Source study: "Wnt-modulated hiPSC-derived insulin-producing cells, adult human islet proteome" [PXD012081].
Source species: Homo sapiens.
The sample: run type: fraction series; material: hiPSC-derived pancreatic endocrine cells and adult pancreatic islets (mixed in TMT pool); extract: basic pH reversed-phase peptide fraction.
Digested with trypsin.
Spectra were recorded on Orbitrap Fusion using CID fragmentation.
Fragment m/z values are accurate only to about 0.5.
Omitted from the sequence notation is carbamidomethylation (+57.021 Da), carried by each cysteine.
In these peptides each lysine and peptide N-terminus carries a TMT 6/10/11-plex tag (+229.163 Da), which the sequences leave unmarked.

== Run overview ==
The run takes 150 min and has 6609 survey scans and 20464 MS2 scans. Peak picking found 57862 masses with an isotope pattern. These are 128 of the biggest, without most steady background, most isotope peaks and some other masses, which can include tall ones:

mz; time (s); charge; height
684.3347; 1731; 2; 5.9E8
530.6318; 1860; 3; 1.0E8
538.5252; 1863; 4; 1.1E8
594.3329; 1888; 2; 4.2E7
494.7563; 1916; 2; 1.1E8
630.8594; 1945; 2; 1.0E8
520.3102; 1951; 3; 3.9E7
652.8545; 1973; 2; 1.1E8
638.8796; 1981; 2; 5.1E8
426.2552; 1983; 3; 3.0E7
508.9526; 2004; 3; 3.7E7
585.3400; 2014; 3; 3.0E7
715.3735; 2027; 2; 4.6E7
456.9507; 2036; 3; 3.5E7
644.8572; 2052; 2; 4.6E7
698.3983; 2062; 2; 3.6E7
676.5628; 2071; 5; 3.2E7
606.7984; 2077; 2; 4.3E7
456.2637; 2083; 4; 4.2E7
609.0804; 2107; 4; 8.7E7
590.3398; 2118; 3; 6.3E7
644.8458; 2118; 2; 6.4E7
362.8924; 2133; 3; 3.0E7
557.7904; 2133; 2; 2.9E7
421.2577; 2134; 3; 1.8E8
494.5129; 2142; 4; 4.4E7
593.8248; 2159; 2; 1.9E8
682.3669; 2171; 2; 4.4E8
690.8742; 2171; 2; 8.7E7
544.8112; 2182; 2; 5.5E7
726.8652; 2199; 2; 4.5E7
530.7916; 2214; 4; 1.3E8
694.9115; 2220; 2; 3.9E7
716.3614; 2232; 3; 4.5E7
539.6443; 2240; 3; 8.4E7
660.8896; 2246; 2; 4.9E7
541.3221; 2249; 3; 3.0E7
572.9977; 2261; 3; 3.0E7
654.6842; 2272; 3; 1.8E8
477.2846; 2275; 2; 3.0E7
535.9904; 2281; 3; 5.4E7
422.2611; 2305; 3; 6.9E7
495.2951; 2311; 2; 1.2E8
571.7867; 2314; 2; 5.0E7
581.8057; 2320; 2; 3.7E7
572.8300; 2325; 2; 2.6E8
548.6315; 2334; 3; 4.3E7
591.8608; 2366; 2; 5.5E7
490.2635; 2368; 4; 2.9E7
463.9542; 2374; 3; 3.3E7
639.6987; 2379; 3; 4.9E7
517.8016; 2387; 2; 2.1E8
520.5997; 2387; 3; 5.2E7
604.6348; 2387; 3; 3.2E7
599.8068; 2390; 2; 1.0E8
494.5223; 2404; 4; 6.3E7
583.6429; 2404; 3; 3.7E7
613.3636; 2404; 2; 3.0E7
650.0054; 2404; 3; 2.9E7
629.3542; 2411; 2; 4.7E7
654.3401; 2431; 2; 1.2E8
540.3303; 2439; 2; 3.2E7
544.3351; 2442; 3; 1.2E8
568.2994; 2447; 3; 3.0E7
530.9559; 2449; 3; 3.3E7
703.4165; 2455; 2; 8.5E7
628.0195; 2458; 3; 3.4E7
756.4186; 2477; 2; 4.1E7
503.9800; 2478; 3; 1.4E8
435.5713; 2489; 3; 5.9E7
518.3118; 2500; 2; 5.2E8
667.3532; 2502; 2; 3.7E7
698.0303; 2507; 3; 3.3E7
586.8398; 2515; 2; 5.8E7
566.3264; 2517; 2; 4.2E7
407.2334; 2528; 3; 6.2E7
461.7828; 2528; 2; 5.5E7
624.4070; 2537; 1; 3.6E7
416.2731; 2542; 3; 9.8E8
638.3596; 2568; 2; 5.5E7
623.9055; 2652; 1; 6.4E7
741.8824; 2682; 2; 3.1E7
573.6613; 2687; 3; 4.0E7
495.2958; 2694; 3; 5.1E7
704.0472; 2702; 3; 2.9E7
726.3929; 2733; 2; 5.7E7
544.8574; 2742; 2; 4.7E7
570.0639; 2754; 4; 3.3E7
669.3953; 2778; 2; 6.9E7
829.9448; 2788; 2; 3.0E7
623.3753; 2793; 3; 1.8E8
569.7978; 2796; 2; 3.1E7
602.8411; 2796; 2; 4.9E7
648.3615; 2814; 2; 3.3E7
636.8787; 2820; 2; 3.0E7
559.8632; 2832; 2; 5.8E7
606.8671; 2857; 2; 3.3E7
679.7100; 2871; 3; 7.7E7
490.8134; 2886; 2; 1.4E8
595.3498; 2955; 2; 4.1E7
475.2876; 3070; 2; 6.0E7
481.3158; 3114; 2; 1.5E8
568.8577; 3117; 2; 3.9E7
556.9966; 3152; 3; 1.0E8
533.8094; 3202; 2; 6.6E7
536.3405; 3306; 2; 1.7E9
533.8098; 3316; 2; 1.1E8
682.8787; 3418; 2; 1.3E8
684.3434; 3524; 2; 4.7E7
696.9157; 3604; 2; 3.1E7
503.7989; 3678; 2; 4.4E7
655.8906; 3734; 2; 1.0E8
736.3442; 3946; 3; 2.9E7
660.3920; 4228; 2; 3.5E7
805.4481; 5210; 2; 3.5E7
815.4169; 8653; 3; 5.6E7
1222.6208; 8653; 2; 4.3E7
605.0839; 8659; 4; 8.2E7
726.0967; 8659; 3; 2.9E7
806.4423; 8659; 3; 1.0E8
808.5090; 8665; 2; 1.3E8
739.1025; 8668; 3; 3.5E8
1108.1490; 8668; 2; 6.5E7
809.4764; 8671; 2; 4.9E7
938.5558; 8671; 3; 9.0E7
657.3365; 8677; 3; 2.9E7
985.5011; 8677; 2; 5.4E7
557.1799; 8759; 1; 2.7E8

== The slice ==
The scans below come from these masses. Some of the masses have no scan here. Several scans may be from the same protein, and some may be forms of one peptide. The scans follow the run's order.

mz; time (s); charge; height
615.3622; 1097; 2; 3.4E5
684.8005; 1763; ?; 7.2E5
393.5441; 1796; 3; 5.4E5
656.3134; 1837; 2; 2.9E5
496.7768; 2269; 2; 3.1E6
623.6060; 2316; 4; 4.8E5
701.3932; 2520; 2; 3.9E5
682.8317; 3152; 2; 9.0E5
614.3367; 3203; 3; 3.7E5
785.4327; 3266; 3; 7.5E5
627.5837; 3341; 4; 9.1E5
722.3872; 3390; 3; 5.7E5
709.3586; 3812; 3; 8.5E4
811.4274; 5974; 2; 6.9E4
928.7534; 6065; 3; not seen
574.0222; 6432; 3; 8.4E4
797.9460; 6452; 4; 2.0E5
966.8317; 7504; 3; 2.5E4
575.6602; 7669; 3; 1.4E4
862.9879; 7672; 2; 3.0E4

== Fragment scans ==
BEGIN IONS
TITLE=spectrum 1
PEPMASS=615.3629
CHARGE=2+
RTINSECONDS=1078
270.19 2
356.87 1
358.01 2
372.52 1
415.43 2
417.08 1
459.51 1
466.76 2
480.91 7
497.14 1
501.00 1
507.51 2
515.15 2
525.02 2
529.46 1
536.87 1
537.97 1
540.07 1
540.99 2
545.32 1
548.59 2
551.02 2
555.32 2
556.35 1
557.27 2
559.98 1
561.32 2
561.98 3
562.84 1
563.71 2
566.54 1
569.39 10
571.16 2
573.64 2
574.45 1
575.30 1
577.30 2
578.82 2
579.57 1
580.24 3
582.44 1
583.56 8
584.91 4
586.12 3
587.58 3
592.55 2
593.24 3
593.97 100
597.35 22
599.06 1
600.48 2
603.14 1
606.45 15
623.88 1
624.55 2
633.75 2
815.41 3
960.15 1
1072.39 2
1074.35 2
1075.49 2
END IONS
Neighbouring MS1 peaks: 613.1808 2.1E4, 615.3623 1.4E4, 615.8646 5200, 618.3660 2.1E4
Peak identities: -
Candidates: no confident match

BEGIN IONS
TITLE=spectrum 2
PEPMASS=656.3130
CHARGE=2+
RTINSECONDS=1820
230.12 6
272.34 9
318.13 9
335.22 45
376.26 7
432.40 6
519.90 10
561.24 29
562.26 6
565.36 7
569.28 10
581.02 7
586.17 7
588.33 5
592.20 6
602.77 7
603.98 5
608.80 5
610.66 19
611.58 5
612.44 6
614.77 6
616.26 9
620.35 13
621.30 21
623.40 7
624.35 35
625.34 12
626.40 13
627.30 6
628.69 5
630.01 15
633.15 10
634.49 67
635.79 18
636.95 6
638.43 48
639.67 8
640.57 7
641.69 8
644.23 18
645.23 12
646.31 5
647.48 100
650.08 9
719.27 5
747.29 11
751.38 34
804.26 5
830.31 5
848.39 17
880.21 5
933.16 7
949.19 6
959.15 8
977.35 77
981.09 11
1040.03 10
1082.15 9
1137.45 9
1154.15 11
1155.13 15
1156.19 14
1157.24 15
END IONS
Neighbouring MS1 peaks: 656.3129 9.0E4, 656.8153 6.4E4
Peak identities: 335.22: y2 +CR; 565.36: y4 +TE; 751.38: y5 +W; 376.26: y5^2; 880.21: y6 +E; 432.40: b2 +TT; 561.24: b3 +E; 747.29: b4 +W; 848.39: b5 +T; 977.35: b6 +E; 1137.45: b7 +C; 318.13: y2-17; 830.31: b5-18; 719.27: a4; 647.48: precursor-18^2; 562.26: b3 13C
Candidates:
1) TTEWTECR | 0.99

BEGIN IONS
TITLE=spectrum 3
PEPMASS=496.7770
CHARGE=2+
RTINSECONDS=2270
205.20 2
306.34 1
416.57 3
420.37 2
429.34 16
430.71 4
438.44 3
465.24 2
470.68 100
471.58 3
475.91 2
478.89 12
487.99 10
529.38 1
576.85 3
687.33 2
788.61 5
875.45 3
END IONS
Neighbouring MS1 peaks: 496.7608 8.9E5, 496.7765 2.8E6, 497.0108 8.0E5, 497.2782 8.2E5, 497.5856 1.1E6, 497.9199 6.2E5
Peak identities: 205.20: y2 +SV; 306.34: y3 +T; 687.33: b4; 788.61: b5 +T; 875.45: b6 +S; 487.99: precursor-18^2
Candidates:
1) LQSETSV | 0.90

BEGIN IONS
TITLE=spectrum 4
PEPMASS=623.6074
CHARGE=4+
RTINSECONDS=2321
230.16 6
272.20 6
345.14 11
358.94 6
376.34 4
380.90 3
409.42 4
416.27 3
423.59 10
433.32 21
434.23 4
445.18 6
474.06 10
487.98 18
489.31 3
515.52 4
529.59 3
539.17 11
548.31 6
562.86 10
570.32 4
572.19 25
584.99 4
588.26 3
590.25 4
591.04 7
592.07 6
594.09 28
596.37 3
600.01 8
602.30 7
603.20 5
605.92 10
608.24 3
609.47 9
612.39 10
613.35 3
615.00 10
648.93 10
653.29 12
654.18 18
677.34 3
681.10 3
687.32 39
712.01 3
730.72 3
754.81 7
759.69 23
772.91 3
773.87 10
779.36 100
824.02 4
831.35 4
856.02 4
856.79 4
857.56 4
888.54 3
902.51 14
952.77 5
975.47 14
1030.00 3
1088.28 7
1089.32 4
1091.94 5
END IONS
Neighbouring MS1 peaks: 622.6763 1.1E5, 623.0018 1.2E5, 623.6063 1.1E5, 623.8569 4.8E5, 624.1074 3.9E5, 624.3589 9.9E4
Peak identities: 376.34: y1 +K; 433.32: y2 +G; 548.31: y3 +D; 677.34: y4 +E; 653.29: y8^2; 759.69: y10^2 +PD; 824.02: y11^2 +E; 888.54: y12^2 +E; 423.59: b3^2 +KEE; 487.98: b4^2 +E; 594.09: b6^2 +PD; 539.17: b8^3 +KA; 572.19: b9^3 +V; 605.92: b10^3 +T; 648.93: b11^3 +E; 687.32: b12^3 +D; 416.27: y2-17; 434.23: y2 13C
Candidates:
1) KEEEPDKAVTEDGK | 0.99

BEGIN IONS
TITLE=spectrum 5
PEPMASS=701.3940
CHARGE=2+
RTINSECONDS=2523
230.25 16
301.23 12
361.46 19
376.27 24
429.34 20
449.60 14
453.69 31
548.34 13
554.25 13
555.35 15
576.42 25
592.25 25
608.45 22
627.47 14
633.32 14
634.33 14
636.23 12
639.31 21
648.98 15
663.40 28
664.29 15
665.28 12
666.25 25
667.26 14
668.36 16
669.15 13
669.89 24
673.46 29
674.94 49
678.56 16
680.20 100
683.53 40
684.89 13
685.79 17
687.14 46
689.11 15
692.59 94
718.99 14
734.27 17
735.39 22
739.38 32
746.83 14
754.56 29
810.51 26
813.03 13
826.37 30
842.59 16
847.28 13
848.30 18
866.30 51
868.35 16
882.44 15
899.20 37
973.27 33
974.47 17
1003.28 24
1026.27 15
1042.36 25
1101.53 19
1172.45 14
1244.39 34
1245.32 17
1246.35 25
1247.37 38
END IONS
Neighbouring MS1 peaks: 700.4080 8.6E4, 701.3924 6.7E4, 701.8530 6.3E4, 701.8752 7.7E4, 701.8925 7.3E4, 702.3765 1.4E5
Peak identities: 376.27: y1 +K; 592.25: y3 +SE; 663.40: y4 +A; 826.37: y5 +Y; 973.27: y6 +F; 1101.53: y7 +Q; 301.23: b1 +A; 429.34: b2 +Q; 576.42: b3 +F; 739.38: b4 +Y; 810.51: b5 +A; 548.34: a3; 692.59: precursor-18^2; 664.29: y4 13C; 974.47: y6 13C
Candidates:
1) AQFYASEK | 0.99

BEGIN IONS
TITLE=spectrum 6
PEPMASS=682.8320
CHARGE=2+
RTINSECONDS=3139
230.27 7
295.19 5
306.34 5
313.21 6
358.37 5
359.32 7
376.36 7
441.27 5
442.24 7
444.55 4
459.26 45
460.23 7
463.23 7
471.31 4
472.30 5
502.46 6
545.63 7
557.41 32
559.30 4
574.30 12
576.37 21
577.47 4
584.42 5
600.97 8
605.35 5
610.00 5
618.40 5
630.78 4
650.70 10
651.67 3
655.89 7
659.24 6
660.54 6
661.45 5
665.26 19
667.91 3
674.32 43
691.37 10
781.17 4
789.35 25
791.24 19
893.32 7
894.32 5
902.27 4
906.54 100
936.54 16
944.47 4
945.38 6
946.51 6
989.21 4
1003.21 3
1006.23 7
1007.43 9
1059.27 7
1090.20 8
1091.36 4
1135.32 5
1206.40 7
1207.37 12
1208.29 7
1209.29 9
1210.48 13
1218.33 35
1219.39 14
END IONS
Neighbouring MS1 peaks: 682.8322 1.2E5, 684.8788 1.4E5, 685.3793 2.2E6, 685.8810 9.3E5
Peak identities: 459.26: y4; 574.30: y5 +D; 660.54: b4; 791.24: b5 +M; 906.54: b6 +D; 1218.33: b9 +PSQ; 441.27: y4-18; 442.24: y4-17; 674.32: precursor-18^2; 460.23: y4 13C; 1219.39: b9 13C
Candidates:
1) LTTDMDPSQQ | 0.99

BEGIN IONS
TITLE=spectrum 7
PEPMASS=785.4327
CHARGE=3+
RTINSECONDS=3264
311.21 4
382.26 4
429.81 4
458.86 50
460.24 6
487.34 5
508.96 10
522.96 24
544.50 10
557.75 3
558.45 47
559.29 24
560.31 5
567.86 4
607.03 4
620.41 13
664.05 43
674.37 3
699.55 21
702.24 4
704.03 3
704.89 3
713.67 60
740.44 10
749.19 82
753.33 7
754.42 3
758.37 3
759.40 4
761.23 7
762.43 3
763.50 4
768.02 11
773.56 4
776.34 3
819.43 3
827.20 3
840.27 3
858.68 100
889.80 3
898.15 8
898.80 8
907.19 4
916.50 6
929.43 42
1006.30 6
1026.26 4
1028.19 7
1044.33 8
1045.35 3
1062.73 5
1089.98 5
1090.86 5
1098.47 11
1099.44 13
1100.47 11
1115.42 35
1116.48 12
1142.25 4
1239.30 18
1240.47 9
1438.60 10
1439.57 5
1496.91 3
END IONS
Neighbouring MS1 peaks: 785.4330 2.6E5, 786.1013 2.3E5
Peak identities: 460.24: y6; 674.37: y8 +DV; 761.23: y9 +S; 429.81: y10^2 +P; 929.43: y11 +A; 1239.30: y14 +PNV; 620.41: y14^2; 1438.60: y17 +GAA; 916.50: b4; 458.86: b4^2; 487.34: b5^2 +G; 1044.33: b6 +A; 522.96: b6^2; 1115.42: b7 +A; 558.45: b7^2; 607.03: b8^2 +P; 664.05: b9^2 +N; 713.67: b10^2 +V; 1496.91: b11 +A; 749.19: b11^2; 898.80: b14^2 +PSD; 840.27: y10-18; 1098.47: b7-17; 773.56: a3; 740.44: b11-17^2 or b11-18^2; 1045.35: b6 13C; 1116.48: b7 13C; 1240.47: y14 13C; 1439.57: y17 13C
Candidates:
1) IKTDGAAPNVAPSDVGGGGGR | 0.99

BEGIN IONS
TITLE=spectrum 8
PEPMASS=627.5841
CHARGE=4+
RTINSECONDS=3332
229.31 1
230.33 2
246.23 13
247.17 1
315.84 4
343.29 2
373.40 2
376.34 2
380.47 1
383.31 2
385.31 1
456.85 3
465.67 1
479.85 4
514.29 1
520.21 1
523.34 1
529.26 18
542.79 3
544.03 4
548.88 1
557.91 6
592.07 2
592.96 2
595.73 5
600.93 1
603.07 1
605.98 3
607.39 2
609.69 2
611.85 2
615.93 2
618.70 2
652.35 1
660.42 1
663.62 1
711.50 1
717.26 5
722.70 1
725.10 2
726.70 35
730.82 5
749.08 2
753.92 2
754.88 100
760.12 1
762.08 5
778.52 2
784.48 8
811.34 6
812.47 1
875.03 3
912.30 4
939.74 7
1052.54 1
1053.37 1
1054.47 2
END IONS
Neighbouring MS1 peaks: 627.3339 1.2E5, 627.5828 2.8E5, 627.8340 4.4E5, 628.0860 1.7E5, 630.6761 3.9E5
Peak identities: 246.23: y2 +AR; 315.84: y5^2 +IRD; 529.26: y9^2; 479.85: b4^2; 544.03: b5^2 +Q; 726.70: b8^2 +YSD; 762.08: b9^2 +A; 875.03: b11^2 +PE; 939.74: b12^2 +E; 754.88: b15^3 +IRD
Candidates:
1) ELKEQYSDAPEEIRDAR | 0.99

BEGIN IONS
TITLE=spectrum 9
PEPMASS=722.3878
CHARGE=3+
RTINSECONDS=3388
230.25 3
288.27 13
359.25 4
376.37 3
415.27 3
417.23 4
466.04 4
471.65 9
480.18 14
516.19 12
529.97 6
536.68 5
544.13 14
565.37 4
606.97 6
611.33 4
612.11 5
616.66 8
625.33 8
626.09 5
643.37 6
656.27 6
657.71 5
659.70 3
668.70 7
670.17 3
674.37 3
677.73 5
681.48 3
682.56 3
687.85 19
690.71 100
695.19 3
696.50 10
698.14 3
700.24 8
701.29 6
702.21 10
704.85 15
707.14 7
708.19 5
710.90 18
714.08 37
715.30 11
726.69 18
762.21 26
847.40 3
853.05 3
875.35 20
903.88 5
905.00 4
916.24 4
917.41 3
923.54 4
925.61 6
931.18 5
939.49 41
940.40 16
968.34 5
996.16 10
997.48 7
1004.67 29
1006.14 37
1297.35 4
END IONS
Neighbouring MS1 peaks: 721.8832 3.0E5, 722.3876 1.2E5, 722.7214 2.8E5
Against scan 8, this peptide measures about 342.17 Da lighter. The peaks in common include scan 8's b4^2, b5^2, b8^2, b9^2, b11^2 and b12^2.
Peak identities: 288.27: y2 +IR; 417.23: y3 +E; 643.37: y5 +PE; 714.08: y6 +A; 847.40: y12^2; 903.88: y13^2 +L; 359.25: b1 +E; 480.18: b4^2 +LKE; 544.13: b5^2 +Q; 726.69: b8^2 +YSD; 762.21: b9^2 +A; 875.35: b11^2 +PE; 939.49: b12^2 +E; 996.16: b13^2 +I; 696.50: y6-18; 625.33: b6^2 or y5-18
Candidates:
1) ELKEQYSDAPEEIR | 0.99

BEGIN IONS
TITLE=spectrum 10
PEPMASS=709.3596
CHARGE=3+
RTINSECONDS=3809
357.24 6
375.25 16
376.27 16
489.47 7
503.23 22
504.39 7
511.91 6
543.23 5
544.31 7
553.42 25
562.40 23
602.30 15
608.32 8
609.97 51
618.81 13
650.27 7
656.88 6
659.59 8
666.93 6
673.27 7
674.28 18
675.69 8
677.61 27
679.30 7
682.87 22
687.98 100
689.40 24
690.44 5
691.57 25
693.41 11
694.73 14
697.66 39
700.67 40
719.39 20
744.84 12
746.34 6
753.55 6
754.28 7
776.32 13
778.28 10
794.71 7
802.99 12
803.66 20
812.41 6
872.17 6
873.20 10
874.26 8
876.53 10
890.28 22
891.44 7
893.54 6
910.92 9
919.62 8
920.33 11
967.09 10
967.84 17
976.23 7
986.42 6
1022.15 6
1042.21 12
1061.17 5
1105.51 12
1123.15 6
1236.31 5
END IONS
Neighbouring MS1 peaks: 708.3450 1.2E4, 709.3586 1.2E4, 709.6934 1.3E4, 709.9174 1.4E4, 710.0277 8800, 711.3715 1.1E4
Peak identities: 375.25: y3 +SIR; 503.23: y4 +Q; 602.30: y5 +V; 689.40: y6 +S; 776.32: y7 +S; 890.28: y8 +N; 650.27: b4; 778.28: b5 +Q; 893.54: b6 +D; 562.40: b8^2 +ET; 618.81: b9^2 +L; 675.69: b10^2 +N; 719.39: b11^2 +S; 812.41: b13^2 +SV; 876.53: b14^2 +Q; 920.33: b15^2 +S; 357.24: y3-18; 986.42: y9-17; 608.32: y11-18^2; 1105.51: b8-18; 609.97: b9-18^2; 910.92: b15-18^2; 504.39: y4 13C; 690.44: y6 13C; 891.44: y8 13C
Candidates:
1) TSTMQDETLNSSVQSIR | 0.99

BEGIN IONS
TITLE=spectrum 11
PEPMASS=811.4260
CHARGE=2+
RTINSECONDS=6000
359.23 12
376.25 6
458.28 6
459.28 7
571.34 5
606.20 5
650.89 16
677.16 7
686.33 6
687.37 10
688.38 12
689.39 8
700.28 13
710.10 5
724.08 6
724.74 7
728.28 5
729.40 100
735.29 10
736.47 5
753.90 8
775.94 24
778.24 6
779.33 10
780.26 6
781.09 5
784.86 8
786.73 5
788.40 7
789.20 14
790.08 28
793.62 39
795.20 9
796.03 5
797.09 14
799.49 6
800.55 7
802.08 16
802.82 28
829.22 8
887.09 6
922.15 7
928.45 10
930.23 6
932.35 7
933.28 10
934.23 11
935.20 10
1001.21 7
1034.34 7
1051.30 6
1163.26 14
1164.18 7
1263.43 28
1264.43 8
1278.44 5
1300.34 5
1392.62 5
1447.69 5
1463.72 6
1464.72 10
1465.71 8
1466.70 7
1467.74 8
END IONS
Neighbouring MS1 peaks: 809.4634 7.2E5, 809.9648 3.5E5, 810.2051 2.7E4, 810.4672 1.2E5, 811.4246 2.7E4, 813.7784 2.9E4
Peak identities: 359.23: y3 +IAR; 793.62: y7; 1051.30: y9 +EE; 1278.44: y11 +NL; 458.28: b2 +NN; 571.34: b3 +L; 700.28: b4 +E; 829.22: b5 +E; 930.23: b6 +T; 1263.43: b9 +AFD; 1447.69: b11 +IA; 1034.34: y9-17; 1264.43: b9 13C
Candidates:
1) NNLEETAFDIAR | 0.99

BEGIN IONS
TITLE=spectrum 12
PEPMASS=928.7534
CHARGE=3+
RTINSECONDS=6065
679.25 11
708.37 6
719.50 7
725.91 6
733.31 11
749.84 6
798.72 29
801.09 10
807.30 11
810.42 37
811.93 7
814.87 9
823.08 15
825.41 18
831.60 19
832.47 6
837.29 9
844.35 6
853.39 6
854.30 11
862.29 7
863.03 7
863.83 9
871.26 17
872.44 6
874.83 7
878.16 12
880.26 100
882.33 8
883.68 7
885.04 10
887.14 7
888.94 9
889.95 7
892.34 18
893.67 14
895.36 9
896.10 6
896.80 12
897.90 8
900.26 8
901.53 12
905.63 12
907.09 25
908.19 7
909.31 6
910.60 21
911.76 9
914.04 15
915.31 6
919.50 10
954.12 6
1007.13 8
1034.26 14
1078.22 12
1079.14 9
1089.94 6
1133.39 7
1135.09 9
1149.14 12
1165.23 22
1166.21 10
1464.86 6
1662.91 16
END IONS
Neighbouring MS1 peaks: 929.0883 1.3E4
Peak identities: 807.30: y7; 878.16: y8 +A; 1007.13: y9 +E; 810.42: y14^2; 854.30: y15^2 +S; 892.34: b5; 1078.22: b6 +W; 1165.23: b7 +S; 825.41: b11^2; 954.12: b13^2 +QE; 1133.39: b16^2 +AQC; 880.26: b12-18^2; 679.25: y6 or a3; 1079.14: b6 13C; 1166.21: b7 13C
Candidates:
1) WQYGQWSPCQVQEAQCGEGTR | 0.90

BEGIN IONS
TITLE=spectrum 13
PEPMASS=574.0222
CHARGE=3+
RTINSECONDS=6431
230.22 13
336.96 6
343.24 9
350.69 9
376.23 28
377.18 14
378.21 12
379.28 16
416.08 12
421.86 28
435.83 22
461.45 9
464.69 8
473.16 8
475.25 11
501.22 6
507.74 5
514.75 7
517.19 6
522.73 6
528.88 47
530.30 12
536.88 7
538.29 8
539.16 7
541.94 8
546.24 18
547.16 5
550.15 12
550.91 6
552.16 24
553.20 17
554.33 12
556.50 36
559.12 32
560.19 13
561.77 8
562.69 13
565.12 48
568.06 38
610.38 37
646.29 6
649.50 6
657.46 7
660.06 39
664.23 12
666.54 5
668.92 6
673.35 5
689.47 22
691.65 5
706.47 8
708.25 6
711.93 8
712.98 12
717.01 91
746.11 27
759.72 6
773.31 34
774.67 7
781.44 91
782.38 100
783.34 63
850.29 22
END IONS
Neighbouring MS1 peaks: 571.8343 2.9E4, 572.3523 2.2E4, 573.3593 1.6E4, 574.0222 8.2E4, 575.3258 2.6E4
Peak identities: 501.22: y4; 664.23: y5 +Y; 850.29: y7 +GE; 689.47: y10^2 +KGI; 343.24: b1 +L; 350.69: b2^2 +K; 379.28: b3^2 +G; 435.83: b4^2 +I; 464.69: b5^2 +G; 528.88: b6^2 +E; 610.38: b7^2 +Y; 660.06: b8^2 +V; 717.01: b9^2 +N; 773.31: b10^2 +I; 568.06: precursor-18^3
Candidates:
1) LKGIGEYVNIR | 0.99

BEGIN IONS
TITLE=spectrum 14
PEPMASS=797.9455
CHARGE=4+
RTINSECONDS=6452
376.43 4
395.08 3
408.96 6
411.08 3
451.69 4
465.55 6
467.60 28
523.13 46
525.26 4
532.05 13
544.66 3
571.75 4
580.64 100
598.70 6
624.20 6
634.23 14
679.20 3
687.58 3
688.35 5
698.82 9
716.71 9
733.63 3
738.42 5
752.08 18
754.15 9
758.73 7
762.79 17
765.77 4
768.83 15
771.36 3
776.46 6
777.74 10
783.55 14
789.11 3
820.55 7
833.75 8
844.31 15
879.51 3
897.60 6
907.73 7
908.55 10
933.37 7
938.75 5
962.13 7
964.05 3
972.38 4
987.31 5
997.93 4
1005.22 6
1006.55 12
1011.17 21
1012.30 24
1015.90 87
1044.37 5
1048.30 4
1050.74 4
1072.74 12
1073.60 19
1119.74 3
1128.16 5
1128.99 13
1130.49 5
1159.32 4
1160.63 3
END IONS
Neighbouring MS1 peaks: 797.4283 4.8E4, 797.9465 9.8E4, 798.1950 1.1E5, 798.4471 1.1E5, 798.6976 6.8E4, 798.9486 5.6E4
Peak identities: 376.43: y1 +K; 733.63: y2 +K; 820.55: y3 +S; 467.60: y4^2 +I; 634.23: y7^2 +AFD; 762.79: y9^2 +QE; 844.31: y10^2 +Y; 879.51: y11^2 +A; 1015.90: y14^2 +SQG; 754.15: y16^3 +DN(deam); 523.13: b5^2; 580.64: b6^2 +N(deam); 716.71: b9^2 +SQG; 752.08: b10^2 +A; 833.75: b11^2 +Y; 897.60: b12^2 +Q; 962.13: b13^2 +E; 1128.99: b16^2 +AFD; 1006.55: y14-18^2; 687.58: a2
Candidates:
1) KQTIDN(deam)SQGAYQEAFDISKK | 0.85
2) KQTIDNSQ(deam)GAYQEAFDISKK | 0.05
The doubt is over which residue is modified.

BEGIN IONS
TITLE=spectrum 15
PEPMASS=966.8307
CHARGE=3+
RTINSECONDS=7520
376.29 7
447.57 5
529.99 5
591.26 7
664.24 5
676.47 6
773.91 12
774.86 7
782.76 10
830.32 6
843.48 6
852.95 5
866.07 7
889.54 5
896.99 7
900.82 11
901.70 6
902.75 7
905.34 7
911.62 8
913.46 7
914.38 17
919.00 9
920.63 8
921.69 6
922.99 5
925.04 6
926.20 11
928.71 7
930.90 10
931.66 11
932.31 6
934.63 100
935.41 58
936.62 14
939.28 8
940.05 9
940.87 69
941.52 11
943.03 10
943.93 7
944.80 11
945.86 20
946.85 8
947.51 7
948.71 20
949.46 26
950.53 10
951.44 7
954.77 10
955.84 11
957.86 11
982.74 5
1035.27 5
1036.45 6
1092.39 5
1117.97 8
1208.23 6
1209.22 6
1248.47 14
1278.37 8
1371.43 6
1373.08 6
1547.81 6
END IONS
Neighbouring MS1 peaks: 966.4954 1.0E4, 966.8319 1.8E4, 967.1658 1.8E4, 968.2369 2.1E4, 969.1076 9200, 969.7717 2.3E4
Peak identities: 376.29: y1 +K; 676.47: y10^2; 782.76: y12^2 +PD; 920.63: y14^2 +EF; 1278.37: y20^2; 529.99: b7^2; 1035.27: b16^2; 911.62: y14-18^2; 900.82: b14-18^2 or b14-17^2
Candidates:
1) LRFPAEDEFPDLSAHNNHMAK selected as M+1 | 0.65

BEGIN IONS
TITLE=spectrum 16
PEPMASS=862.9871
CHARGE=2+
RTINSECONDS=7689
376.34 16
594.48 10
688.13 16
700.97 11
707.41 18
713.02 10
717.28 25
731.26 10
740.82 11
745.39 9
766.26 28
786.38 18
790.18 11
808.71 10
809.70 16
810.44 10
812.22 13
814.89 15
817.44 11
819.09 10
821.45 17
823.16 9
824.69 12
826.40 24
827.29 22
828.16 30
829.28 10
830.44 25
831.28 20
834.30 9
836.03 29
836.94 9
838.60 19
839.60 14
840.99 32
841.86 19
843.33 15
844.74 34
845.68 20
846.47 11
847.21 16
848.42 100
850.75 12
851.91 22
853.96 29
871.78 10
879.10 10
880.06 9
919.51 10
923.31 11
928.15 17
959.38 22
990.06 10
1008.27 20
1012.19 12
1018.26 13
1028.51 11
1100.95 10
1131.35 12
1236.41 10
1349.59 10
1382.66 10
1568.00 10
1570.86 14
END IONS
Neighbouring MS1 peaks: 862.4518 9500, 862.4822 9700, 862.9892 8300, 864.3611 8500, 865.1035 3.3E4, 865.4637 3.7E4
Peak identities: 376.34: y1 +K; 766.26: y4 +YNI; 1382.66: y9; 717.28: b4; 959.38: b6 +EI; 1236.41: b8 +YN; 1349.59: b9 +I; 828.16: b5-18; 853.96: precursor-18^2; 829.28: b5-18 13C
Candidates:
1) LVCDEIYNIK | 0.99

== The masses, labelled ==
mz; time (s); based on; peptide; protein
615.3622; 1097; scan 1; unknown; -
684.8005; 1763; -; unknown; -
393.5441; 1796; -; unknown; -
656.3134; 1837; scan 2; TTEWTECR; THSD7A
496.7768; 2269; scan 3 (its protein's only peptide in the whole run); LQSETSV; VANGL2 (or a close relative) (rests on one peptide)
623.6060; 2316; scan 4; KEEEPDKAVTEDGK; DHX38
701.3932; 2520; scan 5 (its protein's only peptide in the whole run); AQFYASEK; MTNAP1 (rests on one peptide)
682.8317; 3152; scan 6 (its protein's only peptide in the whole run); LTTDMDPSQQ; ITSN1 (rests on one peptide)
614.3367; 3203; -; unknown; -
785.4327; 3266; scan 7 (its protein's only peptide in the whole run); IKTDGAAPNVAPSDVGGGGGR; CNTN1 (rests on one peptide)
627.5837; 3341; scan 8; ELKEQYSDAPEEIRDAR; NGDN
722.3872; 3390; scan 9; ELKEQYSDAPEEIR; NGDN
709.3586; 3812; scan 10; TSTMQDETLNSSVQSIR; ELF1
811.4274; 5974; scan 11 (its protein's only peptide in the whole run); NNLEETAFDIAR; ANKRD49 (rests on one peptide)
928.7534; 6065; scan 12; WQYGQWSPCQVQEAQCGEGTR; THSD7A
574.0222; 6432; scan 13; LKGIGEYVNIR; DHX38
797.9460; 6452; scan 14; KQTIDN(deam)SQGAYQEAFDISKK (site uncertain); YWHAQ
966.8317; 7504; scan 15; LRFPAEDEFPDLSAHNNHMAK selected as M+1 (uncertain); CKB, if the peptide is right
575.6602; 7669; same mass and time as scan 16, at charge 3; LVCDEIYNIK; EIF2AK4
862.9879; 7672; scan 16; LVCDEIYNIK; EIF2AK4

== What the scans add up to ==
- Scans 2 and 12: 2 peptides of Thrombospondin type-1 domain-containing protein 7A (THSD7A, Q9UPZ6). These scans cover residues 429-436 and 1343-1363 of its 1657 residues.
- Scans 4 and 13: 2 peptides of Pre-mRNA-splicing factor ATP-dependent RNA helicase PRP16 (DHX38, Q92620). These scans cover residues 483-496 and 1084-1094 of its 1227 residues.
- Scans 8 and 9: 2 peptides of Neuroguidin (NGDN, Q8NEJ9). These scans cover residues 208-224 of its 315 residues.